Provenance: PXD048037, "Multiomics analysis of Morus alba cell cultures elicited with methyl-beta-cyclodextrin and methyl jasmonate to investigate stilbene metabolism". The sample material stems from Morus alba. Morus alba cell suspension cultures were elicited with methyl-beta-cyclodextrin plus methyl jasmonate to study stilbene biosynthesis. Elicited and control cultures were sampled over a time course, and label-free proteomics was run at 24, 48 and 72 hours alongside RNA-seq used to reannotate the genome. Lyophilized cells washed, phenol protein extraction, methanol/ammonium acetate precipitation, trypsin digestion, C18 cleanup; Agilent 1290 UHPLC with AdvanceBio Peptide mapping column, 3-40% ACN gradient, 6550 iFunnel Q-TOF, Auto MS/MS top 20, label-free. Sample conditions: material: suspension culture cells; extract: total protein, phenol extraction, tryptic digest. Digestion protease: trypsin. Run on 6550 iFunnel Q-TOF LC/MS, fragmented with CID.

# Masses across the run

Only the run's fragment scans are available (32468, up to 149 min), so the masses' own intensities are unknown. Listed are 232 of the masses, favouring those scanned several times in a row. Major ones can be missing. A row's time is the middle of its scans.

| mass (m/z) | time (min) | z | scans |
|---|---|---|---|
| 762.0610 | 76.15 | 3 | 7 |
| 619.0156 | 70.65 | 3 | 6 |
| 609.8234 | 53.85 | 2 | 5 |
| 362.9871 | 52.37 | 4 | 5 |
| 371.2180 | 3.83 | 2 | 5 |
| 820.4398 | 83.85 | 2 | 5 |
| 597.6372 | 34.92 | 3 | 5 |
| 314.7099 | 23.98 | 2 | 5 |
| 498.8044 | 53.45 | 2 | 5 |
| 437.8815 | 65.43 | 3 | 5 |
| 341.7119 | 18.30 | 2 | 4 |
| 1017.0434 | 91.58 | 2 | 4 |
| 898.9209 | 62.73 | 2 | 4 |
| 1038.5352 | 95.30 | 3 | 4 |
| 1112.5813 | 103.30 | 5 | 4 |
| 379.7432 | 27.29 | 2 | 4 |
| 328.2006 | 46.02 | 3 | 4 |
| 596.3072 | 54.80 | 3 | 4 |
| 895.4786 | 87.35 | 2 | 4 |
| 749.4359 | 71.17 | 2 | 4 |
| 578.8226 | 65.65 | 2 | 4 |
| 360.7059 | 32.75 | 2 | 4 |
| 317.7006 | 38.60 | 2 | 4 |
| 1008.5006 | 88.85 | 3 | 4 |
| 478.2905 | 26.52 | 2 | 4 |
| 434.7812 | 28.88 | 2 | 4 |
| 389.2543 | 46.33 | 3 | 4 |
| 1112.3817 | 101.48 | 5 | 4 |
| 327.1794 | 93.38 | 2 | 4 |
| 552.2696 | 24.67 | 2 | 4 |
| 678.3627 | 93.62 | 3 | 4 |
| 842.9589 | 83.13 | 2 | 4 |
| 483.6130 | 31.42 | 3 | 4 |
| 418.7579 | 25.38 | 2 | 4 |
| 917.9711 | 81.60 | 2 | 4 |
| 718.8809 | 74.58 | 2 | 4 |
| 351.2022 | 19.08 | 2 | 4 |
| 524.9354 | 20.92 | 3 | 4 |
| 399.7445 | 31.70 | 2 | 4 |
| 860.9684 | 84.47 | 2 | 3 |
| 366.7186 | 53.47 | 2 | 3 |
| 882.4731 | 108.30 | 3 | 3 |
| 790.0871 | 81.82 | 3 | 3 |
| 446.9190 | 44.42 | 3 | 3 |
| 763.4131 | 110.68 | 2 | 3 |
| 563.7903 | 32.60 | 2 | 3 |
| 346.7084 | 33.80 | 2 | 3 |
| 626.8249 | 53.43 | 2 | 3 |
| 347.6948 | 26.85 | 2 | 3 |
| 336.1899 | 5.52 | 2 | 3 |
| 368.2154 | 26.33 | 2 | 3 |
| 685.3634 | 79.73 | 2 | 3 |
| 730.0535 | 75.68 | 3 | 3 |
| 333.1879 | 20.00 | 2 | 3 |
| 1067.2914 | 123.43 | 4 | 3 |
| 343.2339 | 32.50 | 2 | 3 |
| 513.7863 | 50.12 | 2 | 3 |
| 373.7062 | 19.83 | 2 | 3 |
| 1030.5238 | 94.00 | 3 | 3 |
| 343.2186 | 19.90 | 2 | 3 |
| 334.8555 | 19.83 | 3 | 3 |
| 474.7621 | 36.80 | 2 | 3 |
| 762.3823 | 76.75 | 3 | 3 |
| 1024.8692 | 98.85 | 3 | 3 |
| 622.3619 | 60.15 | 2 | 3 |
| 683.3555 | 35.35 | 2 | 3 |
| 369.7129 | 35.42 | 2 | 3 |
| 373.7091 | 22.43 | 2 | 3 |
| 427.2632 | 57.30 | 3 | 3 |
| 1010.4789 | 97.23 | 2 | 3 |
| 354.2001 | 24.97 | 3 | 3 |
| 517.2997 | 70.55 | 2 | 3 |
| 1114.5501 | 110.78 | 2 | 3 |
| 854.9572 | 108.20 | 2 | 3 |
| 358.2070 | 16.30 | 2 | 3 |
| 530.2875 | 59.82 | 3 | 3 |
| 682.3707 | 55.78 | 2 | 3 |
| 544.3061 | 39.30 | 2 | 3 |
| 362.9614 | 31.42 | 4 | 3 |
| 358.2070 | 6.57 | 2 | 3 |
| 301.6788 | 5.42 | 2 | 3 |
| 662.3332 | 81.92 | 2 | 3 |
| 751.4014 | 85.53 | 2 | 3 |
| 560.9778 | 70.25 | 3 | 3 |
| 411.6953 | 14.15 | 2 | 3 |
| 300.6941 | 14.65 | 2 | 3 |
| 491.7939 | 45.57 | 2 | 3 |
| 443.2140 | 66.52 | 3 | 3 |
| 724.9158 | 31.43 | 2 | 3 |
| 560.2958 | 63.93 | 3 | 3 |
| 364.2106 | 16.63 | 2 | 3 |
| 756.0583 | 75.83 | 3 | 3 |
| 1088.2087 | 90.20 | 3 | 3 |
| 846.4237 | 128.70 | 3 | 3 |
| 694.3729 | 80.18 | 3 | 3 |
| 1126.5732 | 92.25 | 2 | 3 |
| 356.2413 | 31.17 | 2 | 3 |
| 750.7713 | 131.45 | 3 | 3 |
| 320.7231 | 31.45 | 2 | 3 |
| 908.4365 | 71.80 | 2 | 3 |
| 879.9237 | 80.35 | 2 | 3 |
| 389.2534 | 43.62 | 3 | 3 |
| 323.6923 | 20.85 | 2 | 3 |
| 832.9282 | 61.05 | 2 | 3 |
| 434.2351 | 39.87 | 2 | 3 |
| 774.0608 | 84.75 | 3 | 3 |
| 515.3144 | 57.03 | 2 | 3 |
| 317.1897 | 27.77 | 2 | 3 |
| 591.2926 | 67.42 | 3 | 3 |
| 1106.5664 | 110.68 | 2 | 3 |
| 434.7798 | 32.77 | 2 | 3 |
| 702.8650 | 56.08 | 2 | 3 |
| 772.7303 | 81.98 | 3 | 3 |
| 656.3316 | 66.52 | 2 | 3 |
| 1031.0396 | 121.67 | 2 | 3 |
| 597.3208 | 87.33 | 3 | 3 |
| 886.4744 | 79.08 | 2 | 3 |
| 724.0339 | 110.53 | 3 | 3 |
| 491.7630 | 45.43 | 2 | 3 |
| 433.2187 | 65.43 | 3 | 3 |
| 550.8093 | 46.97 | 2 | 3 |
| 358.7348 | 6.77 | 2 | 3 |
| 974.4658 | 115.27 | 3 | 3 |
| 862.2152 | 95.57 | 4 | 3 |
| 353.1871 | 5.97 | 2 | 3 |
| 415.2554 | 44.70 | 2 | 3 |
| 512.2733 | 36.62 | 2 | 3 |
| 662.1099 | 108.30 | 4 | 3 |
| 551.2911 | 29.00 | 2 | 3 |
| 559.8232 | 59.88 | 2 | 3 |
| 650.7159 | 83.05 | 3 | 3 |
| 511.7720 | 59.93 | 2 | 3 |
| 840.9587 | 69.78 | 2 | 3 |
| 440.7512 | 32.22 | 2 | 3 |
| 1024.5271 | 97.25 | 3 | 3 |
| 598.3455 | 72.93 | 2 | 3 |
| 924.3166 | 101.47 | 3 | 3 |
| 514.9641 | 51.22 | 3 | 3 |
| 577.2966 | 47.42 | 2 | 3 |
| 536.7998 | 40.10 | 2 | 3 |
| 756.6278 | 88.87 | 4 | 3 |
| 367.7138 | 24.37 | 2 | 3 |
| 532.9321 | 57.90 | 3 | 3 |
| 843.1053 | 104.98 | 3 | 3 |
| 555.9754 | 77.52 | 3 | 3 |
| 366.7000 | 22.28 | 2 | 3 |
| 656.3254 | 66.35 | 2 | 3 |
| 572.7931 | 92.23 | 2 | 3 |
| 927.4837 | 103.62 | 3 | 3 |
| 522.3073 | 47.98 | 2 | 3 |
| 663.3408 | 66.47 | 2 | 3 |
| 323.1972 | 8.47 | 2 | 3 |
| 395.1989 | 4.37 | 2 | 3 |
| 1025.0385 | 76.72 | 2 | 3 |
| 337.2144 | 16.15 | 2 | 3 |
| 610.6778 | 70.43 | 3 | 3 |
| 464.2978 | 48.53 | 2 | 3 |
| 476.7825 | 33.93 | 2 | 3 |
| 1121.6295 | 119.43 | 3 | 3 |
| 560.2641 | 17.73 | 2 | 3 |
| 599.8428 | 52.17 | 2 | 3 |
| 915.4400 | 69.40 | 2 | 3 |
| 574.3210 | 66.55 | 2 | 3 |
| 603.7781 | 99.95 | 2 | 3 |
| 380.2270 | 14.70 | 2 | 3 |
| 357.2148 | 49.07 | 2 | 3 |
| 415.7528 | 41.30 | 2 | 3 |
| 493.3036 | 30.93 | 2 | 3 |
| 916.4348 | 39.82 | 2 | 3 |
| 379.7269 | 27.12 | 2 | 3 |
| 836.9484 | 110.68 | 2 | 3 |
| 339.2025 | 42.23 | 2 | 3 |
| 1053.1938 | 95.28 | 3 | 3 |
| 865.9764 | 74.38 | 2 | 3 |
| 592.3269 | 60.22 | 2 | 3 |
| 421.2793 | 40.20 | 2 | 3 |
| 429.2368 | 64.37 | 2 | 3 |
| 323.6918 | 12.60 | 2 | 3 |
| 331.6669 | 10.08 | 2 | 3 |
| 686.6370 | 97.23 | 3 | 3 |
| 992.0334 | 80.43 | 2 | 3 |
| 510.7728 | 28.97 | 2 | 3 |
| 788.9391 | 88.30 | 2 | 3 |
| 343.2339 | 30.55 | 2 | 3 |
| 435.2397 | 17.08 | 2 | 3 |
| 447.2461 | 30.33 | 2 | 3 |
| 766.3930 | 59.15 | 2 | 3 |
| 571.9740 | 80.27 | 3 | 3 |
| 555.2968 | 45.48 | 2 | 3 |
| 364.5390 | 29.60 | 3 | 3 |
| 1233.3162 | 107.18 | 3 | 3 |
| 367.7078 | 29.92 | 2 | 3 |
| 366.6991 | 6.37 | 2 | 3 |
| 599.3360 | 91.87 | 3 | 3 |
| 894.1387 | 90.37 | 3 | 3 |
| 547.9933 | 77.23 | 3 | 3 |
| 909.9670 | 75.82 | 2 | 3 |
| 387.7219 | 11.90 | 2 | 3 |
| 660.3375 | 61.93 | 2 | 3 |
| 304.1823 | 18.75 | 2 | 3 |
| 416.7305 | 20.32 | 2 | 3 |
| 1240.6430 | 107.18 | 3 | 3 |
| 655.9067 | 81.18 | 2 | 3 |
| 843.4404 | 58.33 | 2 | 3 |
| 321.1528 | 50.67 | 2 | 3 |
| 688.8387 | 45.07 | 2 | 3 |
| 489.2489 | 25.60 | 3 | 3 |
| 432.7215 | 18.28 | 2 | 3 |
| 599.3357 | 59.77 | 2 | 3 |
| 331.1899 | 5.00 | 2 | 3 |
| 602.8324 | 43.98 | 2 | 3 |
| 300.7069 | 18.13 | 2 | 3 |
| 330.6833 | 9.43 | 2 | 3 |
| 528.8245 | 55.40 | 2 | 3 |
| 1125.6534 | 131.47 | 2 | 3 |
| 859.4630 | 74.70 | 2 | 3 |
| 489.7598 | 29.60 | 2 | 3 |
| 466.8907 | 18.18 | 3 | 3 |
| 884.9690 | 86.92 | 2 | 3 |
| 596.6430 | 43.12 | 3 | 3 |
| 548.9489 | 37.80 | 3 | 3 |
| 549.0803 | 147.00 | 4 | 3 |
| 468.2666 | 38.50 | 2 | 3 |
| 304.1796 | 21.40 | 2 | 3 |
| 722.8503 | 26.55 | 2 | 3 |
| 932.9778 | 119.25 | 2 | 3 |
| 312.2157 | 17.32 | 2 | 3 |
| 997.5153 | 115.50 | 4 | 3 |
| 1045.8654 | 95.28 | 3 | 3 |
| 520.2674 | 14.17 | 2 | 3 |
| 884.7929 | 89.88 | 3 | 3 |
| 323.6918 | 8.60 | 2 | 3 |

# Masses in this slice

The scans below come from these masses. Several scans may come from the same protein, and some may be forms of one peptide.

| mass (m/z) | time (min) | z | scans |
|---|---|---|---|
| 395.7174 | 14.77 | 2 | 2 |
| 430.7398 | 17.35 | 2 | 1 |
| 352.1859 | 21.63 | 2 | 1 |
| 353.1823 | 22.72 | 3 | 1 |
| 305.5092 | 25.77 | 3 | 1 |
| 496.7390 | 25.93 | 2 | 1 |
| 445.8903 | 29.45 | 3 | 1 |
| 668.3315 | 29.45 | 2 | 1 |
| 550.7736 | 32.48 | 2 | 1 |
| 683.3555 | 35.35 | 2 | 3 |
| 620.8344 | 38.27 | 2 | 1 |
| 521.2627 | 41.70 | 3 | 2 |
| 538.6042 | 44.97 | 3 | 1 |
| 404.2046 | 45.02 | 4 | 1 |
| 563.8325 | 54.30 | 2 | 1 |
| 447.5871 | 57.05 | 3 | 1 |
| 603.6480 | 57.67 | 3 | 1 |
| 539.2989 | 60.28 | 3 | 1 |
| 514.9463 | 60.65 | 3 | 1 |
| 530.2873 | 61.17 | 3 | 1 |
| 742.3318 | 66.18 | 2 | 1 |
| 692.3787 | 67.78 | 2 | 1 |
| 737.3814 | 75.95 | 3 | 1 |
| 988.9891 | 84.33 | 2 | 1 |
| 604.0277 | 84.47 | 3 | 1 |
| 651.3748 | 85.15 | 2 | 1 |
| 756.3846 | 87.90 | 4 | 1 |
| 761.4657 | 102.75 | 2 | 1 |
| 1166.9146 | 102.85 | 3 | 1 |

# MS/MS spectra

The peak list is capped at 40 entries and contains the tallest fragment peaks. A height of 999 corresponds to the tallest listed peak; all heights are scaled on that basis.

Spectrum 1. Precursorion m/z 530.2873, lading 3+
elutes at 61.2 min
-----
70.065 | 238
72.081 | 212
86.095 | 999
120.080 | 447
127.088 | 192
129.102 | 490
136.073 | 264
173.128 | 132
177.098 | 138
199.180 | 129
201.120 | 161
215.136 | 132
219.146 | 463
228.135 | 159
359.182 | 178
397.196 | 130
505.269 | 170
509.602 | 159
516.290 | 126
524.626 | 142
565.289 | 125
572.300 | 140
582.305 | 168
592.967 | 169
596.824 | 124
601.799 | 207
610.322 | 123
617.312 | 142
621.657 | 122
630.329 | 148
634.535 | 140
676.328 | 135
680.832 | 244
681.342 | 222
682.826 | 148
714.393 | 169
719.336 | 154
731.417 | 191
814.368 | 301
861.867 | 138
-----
Suggested sequence: unidentified

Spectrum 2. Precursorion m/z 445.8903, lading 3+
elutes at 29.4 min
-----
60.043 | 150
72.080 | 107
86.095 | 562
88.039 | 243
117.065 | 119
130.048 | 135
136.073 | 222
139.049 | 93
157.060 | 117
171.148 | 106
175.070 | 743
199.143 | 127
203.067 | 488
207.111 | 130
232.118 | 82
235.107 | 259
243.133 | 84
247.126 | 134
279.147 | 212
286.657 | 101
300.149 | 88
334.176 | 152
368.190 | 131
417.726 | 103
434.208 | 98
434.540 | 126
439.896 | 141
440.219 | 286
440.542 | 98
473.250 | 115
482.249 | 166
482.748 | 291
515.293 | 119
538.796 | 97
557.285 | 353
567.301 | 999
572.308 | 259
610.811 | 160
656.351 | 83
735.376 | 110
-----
Suggested sequence: DSGLEVYGPDRK
Est. probability: 0.99
Source protein: Pyruvate dehydrogenase E1 component subunit alpha (L484_027852, W9RNK6, Morus notabilis)
Assigned peaks: 60.043 [Imm-S], 72.080 [Imm-V], 86.095 [Imm-L/I], 88.039 [a1], 136.073 [Imm-Y], 175.070 [a2], 203.067 [b2], 243.133 [int. LE], 286.657 [y5²⁺], 368.190 [y6²⁺], 417.726 [y7²⁺], 440.219 [precursor-NH3³⁺], 473.250 [y8-H2O²⁺], 482.249 [y8²⁺], 515.293 [y4], 538.796 [y9²⁺], 567.301 [y10²⁺], 572.308 [y5], 610.811 [y11²⁺], 735.376 [y6]

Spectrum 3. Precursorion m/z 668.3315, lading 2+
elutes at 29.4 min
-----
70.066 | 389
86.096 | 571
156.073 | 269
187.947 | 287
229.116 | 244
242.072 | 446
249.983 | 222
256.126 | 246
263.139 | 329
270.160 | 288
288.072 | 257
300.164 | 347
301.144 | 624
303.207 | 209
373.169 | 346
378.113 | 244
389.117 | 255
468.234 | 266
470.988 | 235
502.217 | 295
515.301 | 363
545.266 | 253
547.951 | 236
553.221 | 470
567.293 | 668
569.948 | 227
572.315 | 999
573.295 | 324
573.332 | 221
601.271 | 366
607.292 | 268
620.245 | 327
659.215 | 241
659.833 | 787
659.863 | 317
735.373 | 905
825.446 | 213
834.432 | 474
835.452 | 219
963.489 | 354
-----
Same neutral mass as scan 2, in a different charge state and at about the same time. Shared peaks include scan 2's y4, y5, y6 and y10²⁺.
Suggested sequence: DSGLEVYGPDRK
Est. probability: 0.99
Source protein: Pyruvate dehydrogenase E1 component subunit alpha (L484_027852, W9RNK6, Morus notabilis)
Assigned peaks: 70.066 [Imm-P], 86.096 [Imm-L/I], 242.072 [b3-H2O], 303.207 [y2], 373.169 [b4], 502.217 [b5], 515.301 [y4], 567.293 [y10²⁺], 572.315 [y5], 601.271 [b6], 735.373 [y6], 834.432 [y7], 963.489 [y8]

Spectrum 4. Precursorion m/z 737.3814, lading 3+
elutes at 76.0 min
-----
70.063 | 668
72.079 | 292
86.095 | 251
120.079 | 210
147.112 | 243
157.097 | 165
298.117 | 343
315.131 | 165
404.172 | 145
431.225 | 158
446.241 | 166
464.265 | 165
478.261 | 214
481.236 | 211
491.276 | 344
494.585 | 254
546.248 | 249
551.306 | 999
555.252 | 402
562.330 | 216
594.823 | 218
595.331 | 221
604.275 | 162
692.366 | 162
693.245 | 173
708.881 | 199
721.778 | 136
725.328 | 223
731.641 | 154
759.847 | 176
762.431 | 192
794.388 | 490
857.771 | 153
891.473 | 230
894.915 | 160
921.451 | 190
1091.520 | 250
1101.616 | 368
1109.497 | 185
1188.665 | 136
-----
Suggested sequence: IMEHSPVPMSPLESLASSAVK
Est. probability: 0.90
Source protein: Pyruvate kinase (L484_002343, W9RZ26, Morus notabilis)
Assigned peaks: 70.063 [Imm-P], 72.079 [Imm-V], 86.095 [Imm-L/I], 147.112 [y1], 446.241 [y9²⁺], 491.276 [y5], 546.248 [b10-H2O²⁺], 551.306 [y11²⁺], 555.252 [b10²⁺], 562.330 [y6], 594.823 [y12²⁺], 708.881 [y14²⁺], 762.431 [y8], 794.388 [b7], 891.473 [y9], 894.915 [b17-H2O²⁺], 1091.520 [b10-H2O], 1101.616 [y11], 1109.497 [b10], 1188.665 [y12]

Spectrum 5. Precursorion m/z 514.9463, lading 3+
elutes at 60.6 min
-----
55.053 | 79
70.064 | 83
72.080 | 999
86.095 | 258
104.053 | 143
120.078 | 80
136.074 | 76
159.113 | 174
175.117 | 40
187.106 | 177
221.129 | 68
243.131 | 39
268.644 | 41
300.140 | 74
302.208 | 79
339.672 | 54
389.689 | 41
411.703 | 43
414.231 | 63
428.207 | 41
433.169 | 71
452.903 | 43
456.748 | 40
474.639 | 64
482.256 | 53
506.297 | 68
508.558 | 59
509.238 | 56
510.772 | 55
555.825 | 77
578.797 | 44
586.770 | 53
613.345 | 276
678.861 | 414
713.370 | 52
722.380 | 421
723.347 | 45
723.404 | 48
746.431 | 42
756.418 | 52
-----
Suggested sequence: VSMN[Deamidated]VVRPWIANR
Est. probability: 0.99
Source protein: Serine/arginine repetitive matrix protein 1 (L484_025301, W9S2F6, Morus notabilis)
Assigned peaks: 70.064 [Imm-P], 72.080 [Imm-V], 86.095 [Imm-L/I], 104.053 [Imm-M], 159.113 [a2], 175.117 [y1], 187.106 [b2], 300.140 [b3-H2O], 433.169 [b4], 506.297 [y8²⁺], 555.825 [y9²⁺], 613.345 [y10²⁺], 678.861 [y11²⁺], 713.370 [y12-H2O²⁺], 722.380 [y12²⁺], 756.418 [y6]

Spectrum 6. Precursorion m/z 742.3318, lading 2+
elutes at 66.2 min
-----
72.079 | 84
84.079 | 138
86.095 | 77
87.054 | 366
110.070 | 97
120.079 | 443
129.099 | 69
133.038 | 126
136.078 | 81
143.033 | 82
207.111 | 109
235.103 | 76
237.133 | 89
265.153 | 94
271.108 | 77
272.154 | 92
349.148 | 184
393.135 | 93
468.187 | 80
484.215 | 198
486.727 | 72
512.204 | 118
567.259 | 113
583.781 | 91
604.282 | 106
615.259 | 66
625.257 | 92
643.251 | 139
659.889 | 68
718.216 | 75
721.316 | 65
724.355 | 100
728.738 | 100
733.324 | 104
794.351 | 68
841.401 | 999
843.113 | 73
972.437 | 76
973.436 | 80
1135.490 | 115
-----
Suggested sequence: FSNYMPQFYMR
Est. probability: 0.50
Could also be: something else (0.50)
Source protein: Elongation factor Tu (L484_025018, W9QVI5, Morus notabilis), if the peptide is right
Assigned peaks: 87.054 [Imm-N], 120.079 [Imm-F], 136.078 [Imm-Y], 207.111 [a2], 235.103 [b2], 349.148 [b3], 484.215 [a4], 486.727 [y7²⁺], 512.204 [b4], 615.259 [a5], 643.251 [b5], 733.324 [precursor-H2O²⁺], 841.401 [y6], 972.437 [y7], 973.436 [y7 13C], 1135.490 [y8]

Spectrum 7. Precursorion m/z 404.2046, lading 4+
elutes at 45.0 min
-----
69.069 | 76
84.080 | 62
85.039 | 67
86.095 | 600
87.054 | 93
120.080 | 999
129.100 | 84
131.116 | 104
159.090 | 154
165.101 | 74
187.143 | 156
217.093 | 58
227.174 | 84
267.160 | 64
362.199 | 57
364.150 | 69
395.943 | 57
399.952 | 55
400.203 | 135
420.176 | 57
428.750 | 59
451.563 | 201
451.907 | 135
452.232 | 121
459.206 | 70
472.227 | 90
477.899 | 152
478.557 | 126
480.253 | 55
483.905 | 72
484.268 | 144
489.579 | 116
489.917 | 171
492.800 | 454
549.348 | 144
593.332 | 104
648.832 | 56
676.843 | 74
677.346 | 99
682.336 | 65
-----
Suggested sequence: FNGGGHLNHSIFWK
Est. probability: 0.30
Could also be: FNGGGHINHSIFWK (0.30); something else (0.40)
Leucine and isoleucine cannot be told apart here.
Source protein: Superoxide dismutase (L484_011225, W9RUJ9, Morus notabilis), if the peptide is right
Assigned peaks (top candidate): 84.080 [Imm-K-NH3], 86.095 [Imm-L/I], 87.054 [Imm-N], 120.080 [Imm-F], 159.090 [Imm-W], 399.952 [precursor-NH3⁴⁺], 451.563 [y12³⁺], 459.206 [b9-NH3²⁺], 480.253 [y3], 489.579 [y13³⁺], 489.917 [y13³⁺ 13C], 676.843 [y12²⁺], 677.346 [y12²⁺ 13C]

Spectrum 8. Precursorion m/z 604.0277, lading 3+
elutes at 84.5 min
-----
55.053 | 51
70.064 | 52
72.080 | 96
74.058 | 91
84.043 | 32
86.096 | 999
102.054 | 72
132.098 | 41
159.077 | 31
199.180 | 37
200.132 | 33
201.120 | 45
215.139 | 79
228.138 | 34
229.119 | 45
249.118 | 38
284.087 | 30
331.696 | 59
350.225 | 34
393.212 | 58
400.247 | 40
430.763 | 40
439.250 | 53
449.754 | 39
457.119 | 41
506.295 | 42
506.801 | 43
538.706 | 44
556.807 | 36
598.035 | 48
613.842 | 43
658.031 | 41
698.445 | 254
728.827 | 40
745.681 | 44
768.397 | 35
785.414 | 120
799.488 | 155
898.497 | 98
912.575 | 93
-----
Suggested sequence: not identified

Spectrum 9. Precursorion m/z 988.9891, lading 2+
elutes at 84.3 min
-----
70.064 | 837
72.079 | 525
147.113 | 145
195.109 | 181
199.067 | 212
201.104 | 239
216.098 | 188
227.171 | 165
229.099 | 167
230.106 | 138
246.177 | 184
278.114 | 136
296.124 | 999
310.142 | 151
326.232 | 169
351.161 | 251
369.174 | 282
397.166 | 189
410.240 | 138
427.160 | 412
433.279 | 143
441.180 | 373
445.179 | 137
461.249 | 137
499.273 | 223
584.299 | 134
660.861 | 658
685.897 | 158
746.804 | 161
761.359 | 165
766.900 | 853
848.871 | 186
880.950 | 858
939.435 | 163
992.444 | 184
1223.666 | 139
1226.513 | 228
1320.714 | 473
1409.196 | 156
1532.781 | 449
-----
Suggested sequence: ESPMPDPPE[Methyl]LFSNIYVK
Est. probability: 0.35
Could also be: something else (0.65)
Source protein: Pyruvate dehydrogenase E1 component subunit alpha (L484_027852, W9RNK6, Morus notabilis), if the peptide is right
Assigned peaks: 70.064 [Imm-P], 72.079 [Imm-V], 147.113 [y1], 201.104 [int. PM-CO], 229.099 [int. PM], 246.177 [y2], 296.124 [b3-H2O], 427.160 [b4-H2O], 441.180 [int. PMPD], 445.179 [b4], 660.861 [y11²⁺], 766.900 [y13²⁺], 880.950 [y15²⁺], 1223.666 [y10], 1320.714 [y11], 1532.781 [y13]

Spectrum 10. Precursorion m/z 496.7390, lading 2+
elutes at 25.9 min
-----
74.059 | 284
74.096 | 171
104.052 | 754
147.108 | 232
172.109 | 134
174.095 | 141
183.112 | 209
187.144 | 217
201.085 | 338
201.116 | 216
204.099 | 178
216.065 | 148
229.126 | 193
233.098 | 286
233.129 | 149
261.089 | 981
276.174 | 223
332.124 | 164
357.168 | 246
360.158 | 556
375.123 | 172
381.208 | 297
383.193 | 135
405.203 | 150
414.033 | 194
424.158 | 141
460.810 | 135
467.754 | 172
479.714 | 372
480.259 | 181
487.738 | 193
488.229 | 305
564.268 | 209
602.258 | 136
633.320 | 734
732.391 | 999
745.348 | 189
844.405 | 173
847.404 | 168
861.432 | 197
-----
Suggested sequence: MEVEVETR
Est. probability: 0.95
Source protein: nicotinate-nucleotide diphosphorylase (carboxylating) (L484_009961, W9SGV4, Morus notabilis)
Assigned peaks: 74.059 [Imm-T], 104.052 [Imm-M], 233.098 [a2], 261.089 [b2], 360.158 [b3], 405.203 [y3], 487.738 [precursor-H2O²⁺], 488.229 [precursor-NH3²⁺], 633.320 [y5], 732.391 [y6], 844.405 [y7-NH3], 861.432 [y7]

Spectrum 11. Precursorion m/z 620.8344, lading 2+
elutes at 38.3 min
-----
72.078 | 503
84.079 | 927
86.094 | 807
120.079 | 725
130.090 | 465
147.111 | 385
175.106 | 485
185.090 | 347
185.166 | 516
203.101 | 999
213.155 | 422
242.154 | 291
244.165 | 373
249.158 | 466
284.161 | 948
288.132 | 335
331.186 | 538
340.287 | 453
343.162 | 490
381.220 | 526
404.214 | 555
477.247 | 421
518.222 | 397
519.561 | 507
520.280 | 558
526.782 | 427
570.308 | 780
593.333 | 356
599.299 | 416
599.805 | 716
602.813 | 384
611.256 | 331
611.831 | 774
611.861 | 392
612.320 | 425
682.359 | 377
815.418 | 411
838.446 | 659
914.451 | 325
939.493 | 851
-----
Suggested sequence: TTVTGVEMFKK
Est. probability: 0.99
Source protein: Elongation factor Tu (L484_025018, W9QVI5, Morus notabilis)
Assigned peaks: 72.078 [Imm-V], 120.079 [Imm-F], 147.111 [y1], 175.106 [a2], 185.090 [b2-H2O], 203.101 [b2], 284.161 [b3-H2O], 570.308 [y10²⁺], 611.831 [precursor-H2O²⁺], 612.320 [precursor-NH3²⁺], 682.359 [y5], 838.446 [y7], 939.493 [y8]

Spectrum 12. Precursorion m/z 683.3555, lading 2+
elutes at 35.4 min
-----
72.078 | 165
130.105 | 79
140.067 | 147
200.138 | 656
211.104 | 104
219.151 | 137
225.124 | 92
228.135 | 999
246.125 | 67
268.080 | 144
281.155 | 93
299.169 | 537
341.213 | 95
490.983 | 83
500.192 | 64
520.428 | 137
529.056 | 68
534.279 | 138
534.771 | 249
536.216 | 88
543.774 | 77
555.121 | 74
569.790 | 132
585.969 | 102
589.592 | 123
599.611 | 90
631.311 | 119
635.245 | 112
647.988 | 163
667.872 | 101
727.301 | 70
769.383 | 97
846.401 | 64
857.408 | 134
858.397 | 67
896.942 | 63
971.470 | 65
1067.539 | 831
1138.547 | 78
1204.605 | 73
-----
Suggested sequence: NLAPISEGGGEPPK
Est. probability: 0.90
Source protein: Superoxide dismutase (L484_011225, W9RUJ9, Morus notabilis)
Assigned peaks: 200.138 [a2], 211.104 [b2-NH3], 228.135 [b2], 299.169 [b3], 341.213 [y3], 534.279 [y11²⁺], 569.790 [y12²⁺], 857.408 [y9], 1067.539 [y11]

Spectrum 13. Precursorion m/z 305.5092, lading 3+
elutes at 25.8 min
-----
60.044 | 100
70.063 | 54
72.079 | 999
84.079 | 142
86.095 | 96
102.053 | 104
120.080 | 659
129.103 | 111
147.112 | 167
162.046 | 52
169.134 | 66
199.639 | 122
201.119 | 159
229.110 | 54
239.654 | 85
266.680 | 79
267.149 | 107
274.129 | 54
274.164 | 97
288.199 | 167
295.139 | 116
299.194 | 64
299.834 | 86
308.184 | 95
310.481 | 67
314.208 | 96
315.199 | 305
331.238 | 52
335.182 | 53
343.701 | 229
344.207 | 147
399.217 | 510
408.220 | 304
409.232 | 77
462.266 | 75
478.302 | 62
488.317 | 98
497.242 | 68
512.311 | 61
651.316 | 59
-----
Suggested sequence: VEAHFLAK
Est. probability: 0.99
Source protein: nicotinate-nucleotide diphosphorylase (carboxylating) (L484_009961, W9SGV4, Morus notabilis)
Assigned peaks: 72.079 [Imm-V], 84.079 [Imm-K-NH3], 86.095 [Imm-L/I], 120.080 [Imm-F], 129.103 [y1-H2O], 147.112 [y1], 201.119 [a2], 239.654 [y4²⁺], 299.834 [precursor-NH3³⁺], 308.184 [y5²⁺], 314.208 [y3-NH3], 331.238 [y3], 343.701 [y6²⁺], 399.217 [y7-H2O²⁺], 408.220 [y7²⁺], 478.302 [y4]

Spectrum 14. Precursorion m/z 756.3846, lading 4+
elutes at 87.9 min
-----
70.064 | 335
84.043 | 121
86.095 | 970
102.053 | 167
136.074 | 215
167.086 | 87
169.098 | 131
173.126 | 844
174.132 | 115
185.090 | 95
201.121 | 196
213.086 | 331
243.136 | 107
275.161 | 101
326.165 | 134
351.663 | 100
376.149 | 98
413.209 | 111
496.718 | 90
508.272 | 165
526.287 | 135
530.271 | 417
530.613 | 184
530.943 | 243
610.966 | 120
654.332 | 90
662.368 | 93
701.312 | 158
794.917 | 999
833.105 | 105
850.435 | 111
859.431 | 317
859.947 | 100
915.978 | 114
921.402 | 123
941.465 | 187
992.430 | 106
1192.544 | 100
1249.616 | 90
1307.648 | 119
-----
Suggested sequence: SLPDLPYDYGALEPAISGEIMQLHHQK
Est. probability: 0.90
Source protein: Superoxide dismutase (L484_011225, W9RUJ9, Morus notabilis)
Assigned peaks: 70.064 [Imm-P], 84.043 [Imm-E-H2O], 86.095 [Imm-L/I], 102.053 [Imm-E], 136.074 [Imm-Y], 169.098 [int. PA], 173.126 [a2], 174.132 [a2 13C], 185.090 [int. PD-CO], 201.121 [b2], 213.086 [int. PD], 376.149 [int. PYD], 413.209 [b4], 508.272 [b5-H2O], 526.287 [b5], 530.271 [y14³⁺], 654.332 [y11²⁺], 662.368 [y5], 701.312 [int. PDLPYD], 794.917 [y14²⁺], 850.435 [y15-H2O²⁺], 859.431 [y15²⁺], 915.978 [y16²⁺], 941.465 [y25³⁺], 1192.544 [b11], 1307.648 [y11]

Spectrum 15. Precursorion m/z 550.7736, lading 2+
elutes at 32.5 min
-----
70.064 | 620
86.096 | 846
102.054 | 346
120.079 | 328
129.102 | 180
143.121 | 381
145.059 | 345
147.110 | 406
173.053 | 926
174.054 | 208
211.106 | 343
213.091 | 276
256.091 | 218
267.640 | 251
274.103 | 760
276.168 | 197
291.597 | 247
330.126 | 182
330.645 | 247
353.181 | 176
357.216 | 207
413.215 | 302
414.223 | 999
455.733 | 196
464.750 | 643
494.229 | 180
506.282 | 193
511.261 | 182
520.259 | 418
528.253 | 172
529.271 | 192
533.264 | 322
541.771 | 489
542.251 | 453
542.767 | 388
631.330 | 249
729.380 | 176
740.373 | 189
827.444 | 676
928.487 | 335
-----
Suggested sequence: no reliable match

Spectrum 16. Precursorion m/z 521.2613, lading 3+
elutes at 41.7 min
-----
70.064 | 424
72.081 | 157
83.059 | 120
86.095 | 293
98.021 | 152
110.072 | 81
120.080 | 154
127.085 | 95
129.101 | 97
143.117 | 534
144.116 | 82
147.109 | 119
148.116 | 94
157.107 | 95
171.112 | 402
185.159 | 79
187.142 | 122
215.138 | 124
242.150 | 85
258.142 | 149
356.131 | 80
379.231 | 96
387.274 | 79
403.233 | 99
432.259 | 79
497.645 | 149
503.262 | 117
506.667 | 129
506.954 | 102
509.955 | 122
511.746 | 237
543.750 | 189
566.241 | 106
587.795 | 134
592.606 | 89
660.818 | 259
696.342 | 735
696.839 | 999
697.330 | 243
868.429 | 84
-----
Suggested sequence: AVAFDEIDKAPEEK
Est. probability: 0.60
Could also be: something else (0.40)
Source protein: Elongation factor Tu (L484_025018, W9QVI5, Morus notabilis), if the peptide is right
Assigned peaks: 70.064 [Imm-P], 72.081 [Imm-V], 86.095 [Imm-L/I], 120.080 [Imm-F], 129.101 [y1-H2O], 143.117 [a2], 171.112 [b2], 242.150 [b3], 258.142 [y2-H2O], 660.818 [y11²⁺], 696.342 [y12²⁺], 696.839 [y12²⁺ 13C]

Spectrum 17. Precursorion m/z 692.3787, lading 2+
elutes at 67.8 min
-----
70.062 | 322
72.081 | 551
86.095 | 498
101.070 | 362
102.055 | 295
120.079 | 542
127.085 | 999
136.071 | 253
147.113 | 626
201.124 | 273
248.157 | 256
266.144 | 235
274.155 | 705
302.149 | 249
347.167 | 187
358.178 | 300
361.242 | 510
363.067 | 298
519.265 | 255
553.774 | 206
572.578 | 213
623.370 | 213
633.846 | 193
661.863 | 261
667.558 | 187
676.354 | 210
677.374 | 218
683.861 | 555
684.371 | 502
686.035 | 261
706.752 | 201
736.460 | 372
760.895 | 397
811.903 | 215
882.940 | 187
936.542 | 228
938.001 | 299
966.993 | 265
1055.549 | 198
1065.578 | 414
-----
Suggested sequence: K[Carbamyl]FEAEIYVLTK
Est. probability: 0.85
Could also be: something else (0.15)
Source protein: Elongation factor Tu (L484_025018, W9QVI5, Morus notabilis)
Assigned peaks: 72.081 [Imm-V], 86.095 [Imm-L/I], 102.055 [Imm-E], 120.079 [Imm-F], 147.113 [y1], 248.157 [y2], 302.149 [b2-NH3], 361.242 [y3], 519.265 [b4], 623.370 [y5], 683.861 [precursor-NH3²⁺], 736.460 [y6], 936.542 [y8], 1065.578 [y9]

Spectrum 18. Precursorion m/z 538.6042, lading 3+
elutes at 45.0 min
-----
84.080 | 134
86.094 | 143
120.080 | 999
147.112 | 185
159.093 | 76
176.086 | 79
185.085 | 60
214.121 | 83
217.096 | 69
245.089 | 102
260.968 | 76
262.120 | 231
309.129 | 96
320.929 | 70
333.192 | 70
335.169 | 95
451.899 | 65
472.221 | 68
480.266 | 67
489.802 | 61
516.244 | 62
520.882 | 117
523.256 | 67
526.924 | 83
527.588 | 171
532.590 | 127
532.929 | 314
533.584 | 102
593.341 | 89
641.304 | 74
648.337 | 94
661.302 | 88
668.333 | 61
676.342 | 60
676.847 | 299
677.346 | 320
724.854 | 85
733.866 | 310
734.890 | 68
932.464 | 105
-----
Suggested sequence: FNGGGHLNHSIFWK
Est. probability: 0.50
Could also be: FNGGGHINHSIFWK (0.50)
Leucine and isoleucine cannot be told apart here.
Source protein: Superoxide dismutase (L484_011225, W9RUJ9, Morus notabilis)
Assigned peaks (top candidate): 84.080 [Imm-K-NH3], 86.094 [Imm-L/I], 120.080 [Imm-F], 147.112 [y1], 159.093 [Imm-W], 245.089 [b2-NH3], 262.120 [b2], 309.129 [int. GGGH], 333.192 [y2], 480.266 [y3], 532.590 [precursor-H2O³⁺], 532.929 [precursor-NH3³⁺], 593.341 [y4], 641.304 [b12²⁺], 648.337 [y11²⁺], 668.333 [y12-NH3²⁺], 676.847 [y12²⁺], 677.346 [y12²⁺ 13C], 724.854 [y13-H2O²⁺], 733.866 [y13²⁺]

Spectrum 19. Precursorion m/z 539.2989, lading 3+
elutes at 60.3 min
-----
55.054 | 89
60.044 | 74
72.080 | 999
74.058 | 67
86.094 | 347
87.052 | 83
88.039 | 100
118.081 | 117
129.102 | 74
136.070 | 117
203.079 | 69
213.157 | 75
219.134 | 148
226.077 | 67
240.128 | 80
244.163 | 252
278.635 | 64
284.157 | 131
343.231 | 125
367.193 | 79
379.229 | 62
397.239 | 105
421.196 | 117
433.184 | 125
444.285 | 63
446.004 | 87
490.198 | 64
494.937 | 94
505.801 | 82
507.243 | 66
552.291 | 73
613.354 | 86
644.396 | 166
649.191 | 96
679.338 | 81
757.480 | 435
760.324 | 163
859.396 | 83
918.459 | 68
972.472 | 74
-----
Suggested sequence: VSAAMENGVLTVTVPK
Est. probability: 0.90
Source protein: SHSP domain-containing protein (L484_006034, W9QP55, Morus notabilis)
Assigned peaks: 60.044 [Imm-S], 72.080 [Imm-V], 86.094 [Imm-L/I], 129.102 [y1-H2O], 213.157 [int. VL], 244.163 [y2], 343.231 [y3], 444.285 [y4], 505.801 [y10-NH3²⁺], 644.396 [y6], 757.480 [y7], 760.324 [b8], 859.396 [b9], 972.472 [b10]

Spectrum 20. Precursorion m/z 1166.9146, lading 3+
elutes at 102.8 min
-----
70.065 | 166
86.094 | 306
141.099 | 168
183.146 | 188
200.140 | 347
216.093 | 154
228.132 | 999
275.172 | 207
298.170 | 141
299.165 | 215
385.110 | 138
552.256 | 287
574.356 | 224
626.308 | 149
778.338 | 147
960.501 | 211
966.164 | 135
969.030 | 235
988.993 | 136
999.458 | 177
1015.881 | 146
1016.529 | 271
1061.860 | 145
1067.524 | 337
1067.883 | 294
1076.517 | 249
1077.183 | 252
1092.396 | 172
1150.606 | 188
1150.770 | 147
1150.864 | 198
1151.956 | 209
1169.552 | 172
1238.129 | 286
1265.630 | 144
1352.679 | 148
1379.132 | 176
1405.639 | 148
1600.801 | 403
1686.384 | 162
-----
Suggested sequence: NLAPISEGGGEPPKGSLGWAIDMNFGSLESLVQK
Est. probability: 0.60
Could also be: something else (0.40)
Source protein: Superoxide dismutase (L484_011225, W9RUJ9, Morus notabilis), if the peptide is right
Assigned peaks: 70.065 [Imm-P], 200.140 [a2], 228.132 [b2], 275.172 [y2], 574.356 [y5], 1016.529 [b21²⁺], 1352.679 [y12], 1600.801 [y31²⁺]

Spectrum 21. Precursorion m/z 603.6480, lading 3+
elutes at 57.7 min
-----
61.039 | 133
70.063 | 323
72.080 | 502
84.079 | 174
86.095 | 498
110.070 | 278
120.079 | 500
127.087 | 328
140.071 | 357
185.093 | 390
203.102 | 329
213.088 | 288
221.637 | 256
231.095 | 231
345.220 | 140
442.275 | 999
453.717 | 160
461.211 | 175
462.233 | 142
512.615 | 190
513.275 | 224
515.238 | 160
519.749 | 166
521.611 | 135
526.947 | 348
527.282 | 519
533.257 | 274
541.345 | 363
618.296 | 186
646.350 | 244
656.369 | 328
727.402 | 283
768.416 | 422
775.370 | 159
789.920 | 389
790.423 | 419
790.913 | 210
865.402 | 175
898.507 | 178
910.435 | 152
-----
Suggested sequence: ETPEAHVFK[Carbamyl]ADVPGLR
Est. probability: 0.40
Could also be: something else (0.60)
Source protein: SHSP domain-containing protein (L484_006034, W9QP55, Morus notabilis), if the peptide is right
Assigned peaks: 70.063 [Imm-P], 72.080 [Imm-V], 86.095 [Imm-L/I], 110.070 [Imm-H], 120.079 [Imm-F], 203.102 [a2], 213.088 [b2-H2O], 221.637 [y4²⁺], 231.095 [b2], 345.220 [y3], 442.275 [y4], 526.947 [y14³⁺], 527.282 [y14³⁺ 13C], 533.257 [b9-NH3²⁺], 541.345 [y5], 656.369 [y6], 727.402 [y7], 789.920 [y14²⁺], 790.423 [y14²⁺ 13C], 898.507 [y8]

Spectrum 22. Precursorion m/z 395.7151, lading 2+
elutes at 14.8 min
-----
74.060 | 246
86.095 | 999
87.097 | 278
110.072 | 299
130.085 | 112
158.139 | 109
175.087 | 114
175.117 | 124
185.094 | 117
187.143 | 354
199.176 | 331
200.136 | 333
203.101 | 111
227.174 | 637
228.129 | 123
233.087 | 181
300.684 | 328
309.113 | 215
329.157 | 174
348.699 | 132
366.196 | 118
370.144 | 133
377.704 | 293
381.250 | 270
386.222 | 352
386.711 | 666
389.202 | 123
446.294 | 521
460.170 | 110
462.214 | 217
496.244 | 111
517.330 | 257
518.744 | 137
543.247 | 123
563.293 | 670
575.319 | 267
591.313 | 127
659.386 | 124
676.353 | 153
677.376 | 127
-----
Suggested sequence: DGTASVIK
Est. probability: 0.55
Could also be: something else (0.45)
Source protein: Pyruvate kinase (L484_002343, W9RZ26, Morus notabilis), if the peptide is right
Assigned peaks: 74.060 [Imm-T], 86.095 [Imm-L/I], 130.085 [y1-NH3], 300.684 [y6-H2O²⁺], 386.711 [precursor-H2O²⁺], 446.294 [y4], 517.330 [y5]

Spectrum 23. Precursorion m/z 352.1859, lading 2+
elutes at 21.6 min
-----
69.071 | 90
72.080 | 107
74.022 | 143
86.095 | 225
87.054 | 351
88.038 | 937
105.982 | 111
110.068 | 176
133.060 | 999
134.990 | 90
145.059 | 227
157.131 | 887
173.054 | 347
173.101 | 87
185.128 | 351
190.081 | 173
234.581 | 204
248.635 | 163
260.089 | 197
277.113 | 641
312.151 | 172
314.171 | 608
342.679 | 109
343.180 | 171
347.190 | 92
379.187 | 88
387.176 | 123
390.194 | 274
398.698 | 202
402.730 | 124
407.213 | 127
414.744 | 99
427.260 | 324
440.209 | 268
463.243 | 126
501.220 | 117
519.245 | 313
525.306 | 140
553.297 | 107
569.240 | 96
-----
Suggested sequence: AIEISGN
Est. probability: 0.99
Source protein: SHSP domain-containing protein (L484_006034, W9QP55, Morus notabilis)
Assigned peaks: 86.095 [Imm-L/I], 87.054 [Imm-N], 133.060 [y1], 145.059 [int. SG], 157.131 [a2], 173.054 [y2-NH3], 185.128 [b2], 190.081 [y2], 260.089 [y3-NH3], 277.113 [y3], 314.171 [b3], 343.180 [precursor-H2O²⁺], 390.194 [y4], 427.260 [b4], 501.220 [y5-H2O], 519.245 [y5], 553.297 [b6-H2O]

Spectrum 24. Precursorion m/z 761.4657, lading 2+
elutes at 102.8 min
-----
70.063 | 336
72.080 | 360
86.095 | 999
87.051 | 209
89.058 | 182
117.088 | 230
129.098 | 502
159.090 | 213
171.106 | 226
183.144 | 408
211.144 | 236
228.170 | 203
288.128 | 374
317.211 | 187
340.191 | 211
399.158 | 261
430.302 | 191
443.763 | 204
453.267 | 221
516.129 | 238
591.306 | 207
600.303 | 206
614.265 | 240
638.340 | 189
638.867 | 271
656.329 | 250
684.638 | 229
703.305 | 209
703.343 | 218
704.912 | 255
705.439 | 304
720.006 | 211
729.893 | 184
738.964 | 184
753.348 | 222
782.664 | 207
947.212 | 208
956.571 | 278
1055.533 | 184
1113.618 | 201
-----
Suggested sequence: LPIELANLVEIAVK
Est. probability: 0.90
Source protein: Nudix hydrolase 2 (L484_014253, W9SC18, Morus notabilis)
Assigned peaks: 70.063 [Imm-P], 72.080 [Imm-V], 86.095 [Imm-L/I], 211.144 [b2], 228.170 [y2-H2O], 317.211 [y3], 430.302 [y4], 453.267 [b4], 704.912 [y13²⁺], 956.571 [y9]

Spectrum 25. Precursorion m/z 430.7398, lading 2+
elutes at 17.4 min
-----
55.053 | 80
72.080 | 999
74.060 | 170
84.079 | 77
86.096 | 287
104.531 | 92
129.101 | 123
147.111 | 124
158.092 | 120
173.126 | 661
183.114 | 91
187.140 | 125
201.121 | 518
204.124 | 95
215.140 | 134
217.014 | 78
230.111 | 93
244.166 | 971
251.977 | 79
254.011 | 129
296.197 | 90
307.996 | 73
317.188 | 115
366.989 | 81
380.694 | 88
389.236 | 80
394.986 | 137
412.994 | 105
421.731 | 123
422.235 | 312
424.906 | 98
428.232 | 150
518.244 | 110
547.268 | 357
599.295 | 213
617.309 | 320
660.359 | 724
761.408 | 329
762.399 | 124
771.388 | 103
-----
Suggested sequence: VTLTSDPK
Est. probability: 0.98
Source protein: Ubiquitin-fold modifier 1 (L484_020152, W9R9V6, Morus notabilis)
Assigned peaks: 72.080 [Imm-V], 74.060 [Imm-T], 84.079 [Imm-K-NH3], 86.096 [Imm-L/I], 129.101 [y1-H2O], 147.111 [y1], 173.126 [a2], 183.114 [b2-H2O], 201.121 [b2], 244.166 [y2], 296.197 [b3-H2O], 421.731 [precursor-H2O²⁺], 547.268 [y5], 599.295 [b6-H2O], 617.309 [b6], 660.359 [y6], 761.408 [y7]

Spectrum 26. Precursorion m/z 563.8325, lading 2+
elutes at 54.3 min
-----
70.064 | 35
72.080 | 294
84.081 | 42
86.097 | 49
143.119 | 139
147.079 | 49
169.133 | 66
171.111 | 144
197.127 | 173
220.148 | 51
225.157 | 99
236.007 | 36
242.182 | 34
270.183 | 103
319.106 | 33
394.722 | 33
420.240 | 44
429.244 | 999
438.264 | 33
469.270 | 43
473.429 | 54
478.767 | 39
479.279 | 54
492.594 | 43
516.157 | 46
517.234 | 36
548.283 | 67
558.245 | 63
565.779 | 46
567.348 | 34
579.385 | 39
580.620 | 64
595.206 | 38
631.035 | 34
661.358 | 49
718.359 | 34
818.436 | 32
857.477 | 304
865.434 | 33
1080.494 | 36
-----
Suggested sequence: GLVPVLSAGSAR
Est. probability: 0.90
Source protein: Pyruvate kinase (L484_002343, W9RZ26, Morus notabilis)
Assigned peaks: 70.064 [Imm-P], 72.080 [Imm-V], 86.097 [Imm-L/I], 143.119 [a2], 169.133 [int. VP-CO], 171.111 [b2], 197.127 [int. VP], 242.182 [a3], 270.183 [b3], 420.240 [y9-H2O²⁺], 429.244 [y9²⁺], 548.283 [y6], 579.385 [b6], 661.358 [y7], 857.477 [y9]

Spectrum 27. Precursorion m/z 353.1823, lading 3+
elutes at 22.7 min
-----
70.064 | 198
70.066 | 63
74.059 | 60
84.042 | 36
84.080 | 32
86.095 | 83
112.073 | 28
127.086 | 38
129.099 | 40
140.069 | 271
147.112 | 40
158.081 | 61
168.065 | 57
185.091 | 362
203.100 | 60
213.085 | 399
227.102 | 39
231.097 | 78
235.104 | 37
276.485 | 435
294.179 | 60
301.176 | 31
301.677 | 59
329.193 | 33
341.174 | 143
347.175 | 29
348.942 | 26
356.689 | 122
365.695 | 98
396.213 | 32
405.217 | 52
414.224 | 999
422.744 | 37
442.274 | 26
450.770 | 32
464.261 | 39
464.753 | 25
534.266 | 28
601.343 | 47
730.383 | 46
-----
Suggested sequence: ETPEAHVFK
Est. probability: 0.99
Source protein: SHSP domain-containing protein (L484_006034, W9QP55, Morus notabilis)
Assigned peaks: 70.066 [Imm-P], 74.059 [y1²⁺], 84.080 [Imm-K-NH3], 147.112 [y1], 203.100 [a2], 213.085 [b2-H2O], 227.102 [int. PE], 231.097 [b2], 276.485 [y7³⁺], 294.179 [y2], 301.176 [y5²⁺], 347.175 [precursor-H2O³⁺], 356.689 [y6-H2O²⁺], 365.695 [y6²⁺], 405.217 [y7-H2O²⁺], 414.224 [y7²⁺], 464.753 [y8²⁺], 534.266 [int. PEAHV], 601.343 [y5], 730.383 [y6]

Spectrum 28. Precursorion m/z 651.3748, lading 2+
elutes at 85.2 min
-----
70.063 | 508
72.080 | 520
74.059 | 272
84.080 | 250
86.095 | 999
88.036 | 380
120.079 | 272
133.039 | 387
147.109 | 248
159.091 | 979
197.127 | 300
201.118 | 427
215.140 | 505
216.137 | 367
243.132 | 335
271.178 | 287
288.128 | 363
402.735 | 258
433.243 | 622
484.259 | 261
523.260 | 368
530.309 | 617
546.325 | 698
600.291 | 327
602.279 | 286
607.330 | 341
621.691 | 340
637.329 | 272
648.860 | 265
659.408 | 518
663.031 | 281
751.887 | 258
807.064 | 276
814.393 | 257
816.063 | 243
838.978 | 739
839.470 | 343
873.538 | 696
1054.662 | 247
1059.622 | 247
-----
Suggested sequence: ELWTLLLSAQK
Est. probability: 0.99
Source protein: Serine/arginine repetitive matrix protein 1 (L484_025301, W9S2F6, Morus notabilis)
Assigned peaks: 74.059 [Imm-T], 84.080 [Imm-K-NH3], 86.095 [Imm-L/I], 159.091 [Imm-W], 215.140 [a2], 243.132 [b2], 433.243 [y4], 530.309 [y9²⁺], 546.325 [y5], 659.408 [y6], 873.538 [y8], 1059.622 [y9]

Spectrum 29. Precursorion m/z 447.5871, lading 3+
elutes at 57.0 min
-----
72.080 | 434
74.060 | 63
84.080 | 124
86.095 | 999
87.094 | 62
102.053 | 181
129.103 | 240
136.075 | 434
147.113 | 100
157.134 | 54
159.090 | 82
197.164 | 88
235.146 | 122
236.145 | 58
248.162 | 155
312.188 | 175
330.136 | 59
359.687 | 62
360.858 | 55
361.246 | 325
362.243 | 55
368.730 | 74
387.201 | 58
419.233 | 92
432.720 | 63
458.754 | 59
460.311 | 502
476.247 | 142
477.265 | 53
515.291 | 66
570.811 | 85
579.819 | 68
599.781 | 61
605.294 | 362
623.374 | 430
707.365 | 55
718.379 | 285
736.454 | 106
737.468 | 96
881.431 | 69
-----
Compared with scan 17, the neutral mass is about 43.00 Da lighter. The peaks in common include that scan's y1, y2, y3, y5 and y6.
Suggested sequence: KFEAEIYVLTK
Est. probability: 0.99
Source protein: Elongation factor Tu (L484_025018, W9QVI5, Morus notabilis)
Assigned peaks: 72.080 [Imm-V], 74.060 [y1²⁺], 84.080 [Imm-K-NH3], 86.095 [Imm-L/I], 102.053 [Imm-E], 129.103 [y1-H2O], 136.075 [Imm-Y], 147.113 [y1], 248.162 [y2], 312.188 [y5²⁺], 359.687 [b6²⁺], 361.246 [y3], 368.730 [y6²⁺], 387.201 [b3-H2O], 460.311 [y4], 476.247 [b4], 605.294 [b5], 623.374 [y5], 718.379 [b6], 736.454 [y6], 881.431 [b7]

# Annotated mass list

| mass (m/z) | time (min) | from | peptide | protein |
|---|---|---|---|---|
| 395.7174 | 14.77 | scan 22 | DGTASVIK (uncertain) | Pyruvate kinase (W9RZ26), if the peptide is right |
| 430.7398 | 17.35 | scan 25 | VTLTSDPK | Ubiquitin-fold modifier 1 (W9R9V6) |
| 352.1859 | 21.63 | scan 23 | AIEISGN | SHSP domain-containing protein (W9QP55) |
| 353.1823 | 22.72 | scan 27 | ETPEAHVFK | SHSP domain-containing protein (W9QP55) |
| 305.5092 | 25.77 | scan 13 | VEAHFLAK | nicotinate-nucleotide diphosphorylase (carboxylating) (W9SGV4) |
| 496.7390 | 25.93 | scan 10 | MEVEVETR | nicotinate-nucleotide diphosphorylase (carboxylating) (W9SGV4) |
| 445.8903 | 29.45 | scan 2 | DSGLEVYGPDRK | Pyruvate dehydrogenase E1 component subunit alpha (W9RNK6) |
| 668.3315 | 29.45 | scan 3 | DSGLEVYGPDRK | Pyruvate dehydrogenase E1 component subunit alpha (W9RNK6) |
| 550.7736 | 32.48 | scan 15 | unknown | - |
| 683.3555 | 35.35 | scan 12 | NLAPISEGGGEPPK | Superoxide dismutase (W9RUJ9) |
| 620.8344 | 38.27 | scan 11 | TTVTGVEMFKK | Elongation factor Tu (W9QVI5) |
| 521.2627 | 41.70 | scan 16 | AVAFDEIDKAPEEK (uncertain) | Elongation factor Tu (W9QVI5), if the peptide is right |
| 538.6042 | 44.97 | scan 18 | FNGGGHLNHSIFWK (I or L uncertain) | Superoxide dismutase (W9RUJ9) |
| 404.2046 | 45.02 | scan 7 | FNGGGHLNHSIFWK (only a guess) | Superoxide dismutase (W9RUJ9), if the peptide is right |
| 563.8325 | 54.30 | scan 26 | GLVPVLSAGSAR | Pyruvate kinase (W9RZ26) |
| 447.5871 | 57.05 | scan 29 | KFEAEIYVLTK | Elongation factor Tu (W9QVI5) |
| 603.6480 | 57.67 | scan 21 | ETPEAHVFK[Carbamyl]ADVPGLR (only a guess) | SHSP domain-containing protein (W9QP55), if the peptide is right |
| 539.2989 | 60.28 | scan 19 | VSAAMENGVLTVTVPK | SHSP domain-containing protein (W9QP55) |
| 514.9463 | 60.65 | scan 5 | VSMN[Deamidated]VVRPWIANR | Serine/arginine repetitive matrix protein 1 (W9S2F6) |
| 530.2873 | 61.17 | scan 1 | unknown | - |
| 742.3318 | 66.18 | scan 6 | FSNYMPQFYMR (only a guess) | Elongation factor Tu (W9QVI5), if the peptide is right |
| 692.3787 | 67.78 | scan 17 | K[Carbamyl]FEAEIYVLTK | Elongation factor Tu (W9QVI5) |
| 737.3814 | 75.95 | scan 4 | IMEHSPVPMSPLESLASSAVK | Pyruvate kinase (W9RZ26) |
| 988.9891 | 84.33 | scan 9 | ESPMPDPPE[Methyl]LFSNIYVK (only a guess) | Pyruvate dehydrogenase E1 component subunit alpha (W9RNK6), if the peptide is right |
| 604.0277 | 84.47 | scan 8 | unknown | - |
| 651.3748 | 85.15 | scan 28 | ELWTLLLSAQK | Serine/arginine repetitive matrix protein 1 (W9S2F6) |
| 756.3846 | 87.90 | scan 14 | SLPDLPYDYGALEPAISGEIMQLHHQK | Superoxide dismutase (W9RUJ9) |
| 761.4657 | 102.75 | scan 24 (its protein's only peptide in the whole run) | LPIELANLVEIAVK | Nudix hydrolase 2 (W9SC18) (rests on one peptide) |
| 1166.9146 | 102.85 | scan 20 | NLAPISEGGGEPPKGSLGWAIDMNFGSLESLVQK (uncertain) | Superoxide dismutase (W9RUJ9), if the peptide is right |

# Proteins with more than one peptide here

- Scans 4 and 26: 2 peptides of Pyruvate kinase (L484_002343, W9RZ26, Morus notabilis). These scans cover residues 364-384 and 447-458 of its 506 residues. Scan 22 may belong here too.
- Scans 5 and 28: 2 peptides of Serine/arginine repetitive matrix protein 1 (L484_025301, W9S2F6, Morus notabilis). These scans cover residues 43-55 and 103-113 of its 775 residues.
- Scans 10 and 13: 2 peptides of nicotinate-nucleotide diphosphorylase (carboxylating) (L484_009961, W9SGV4, Morus notabilis). These scans cover residues 105-112 and 260-267 of its 376 residues.
- Scans 11, 17 and 29: 2 peptides of Elongation factor Tu (L484_025018, W9QVI5, Morus notabilis). These scans cover residues 333-343 and 383-393 of its 473 residues. Scans 6 and 16 may belong here too.
- Scans 12, 14 and 18: 3 peptides of Superoxide dismutase (L484_011225, W9RUJ9, Morus notabilis). These scans cover residues 31-57 and 94-121 of its 232 residues. Scans 7 and 20 may belong here too.
- Scans 19, 23 and 27: 3 peptides of SHSP domain-containing protein (L484_006034, W9QP55, Morus notabilis). These scans cover residues 62-70, 133-148 and 158-164 of its 164 residues. Scan 21 may belong here too.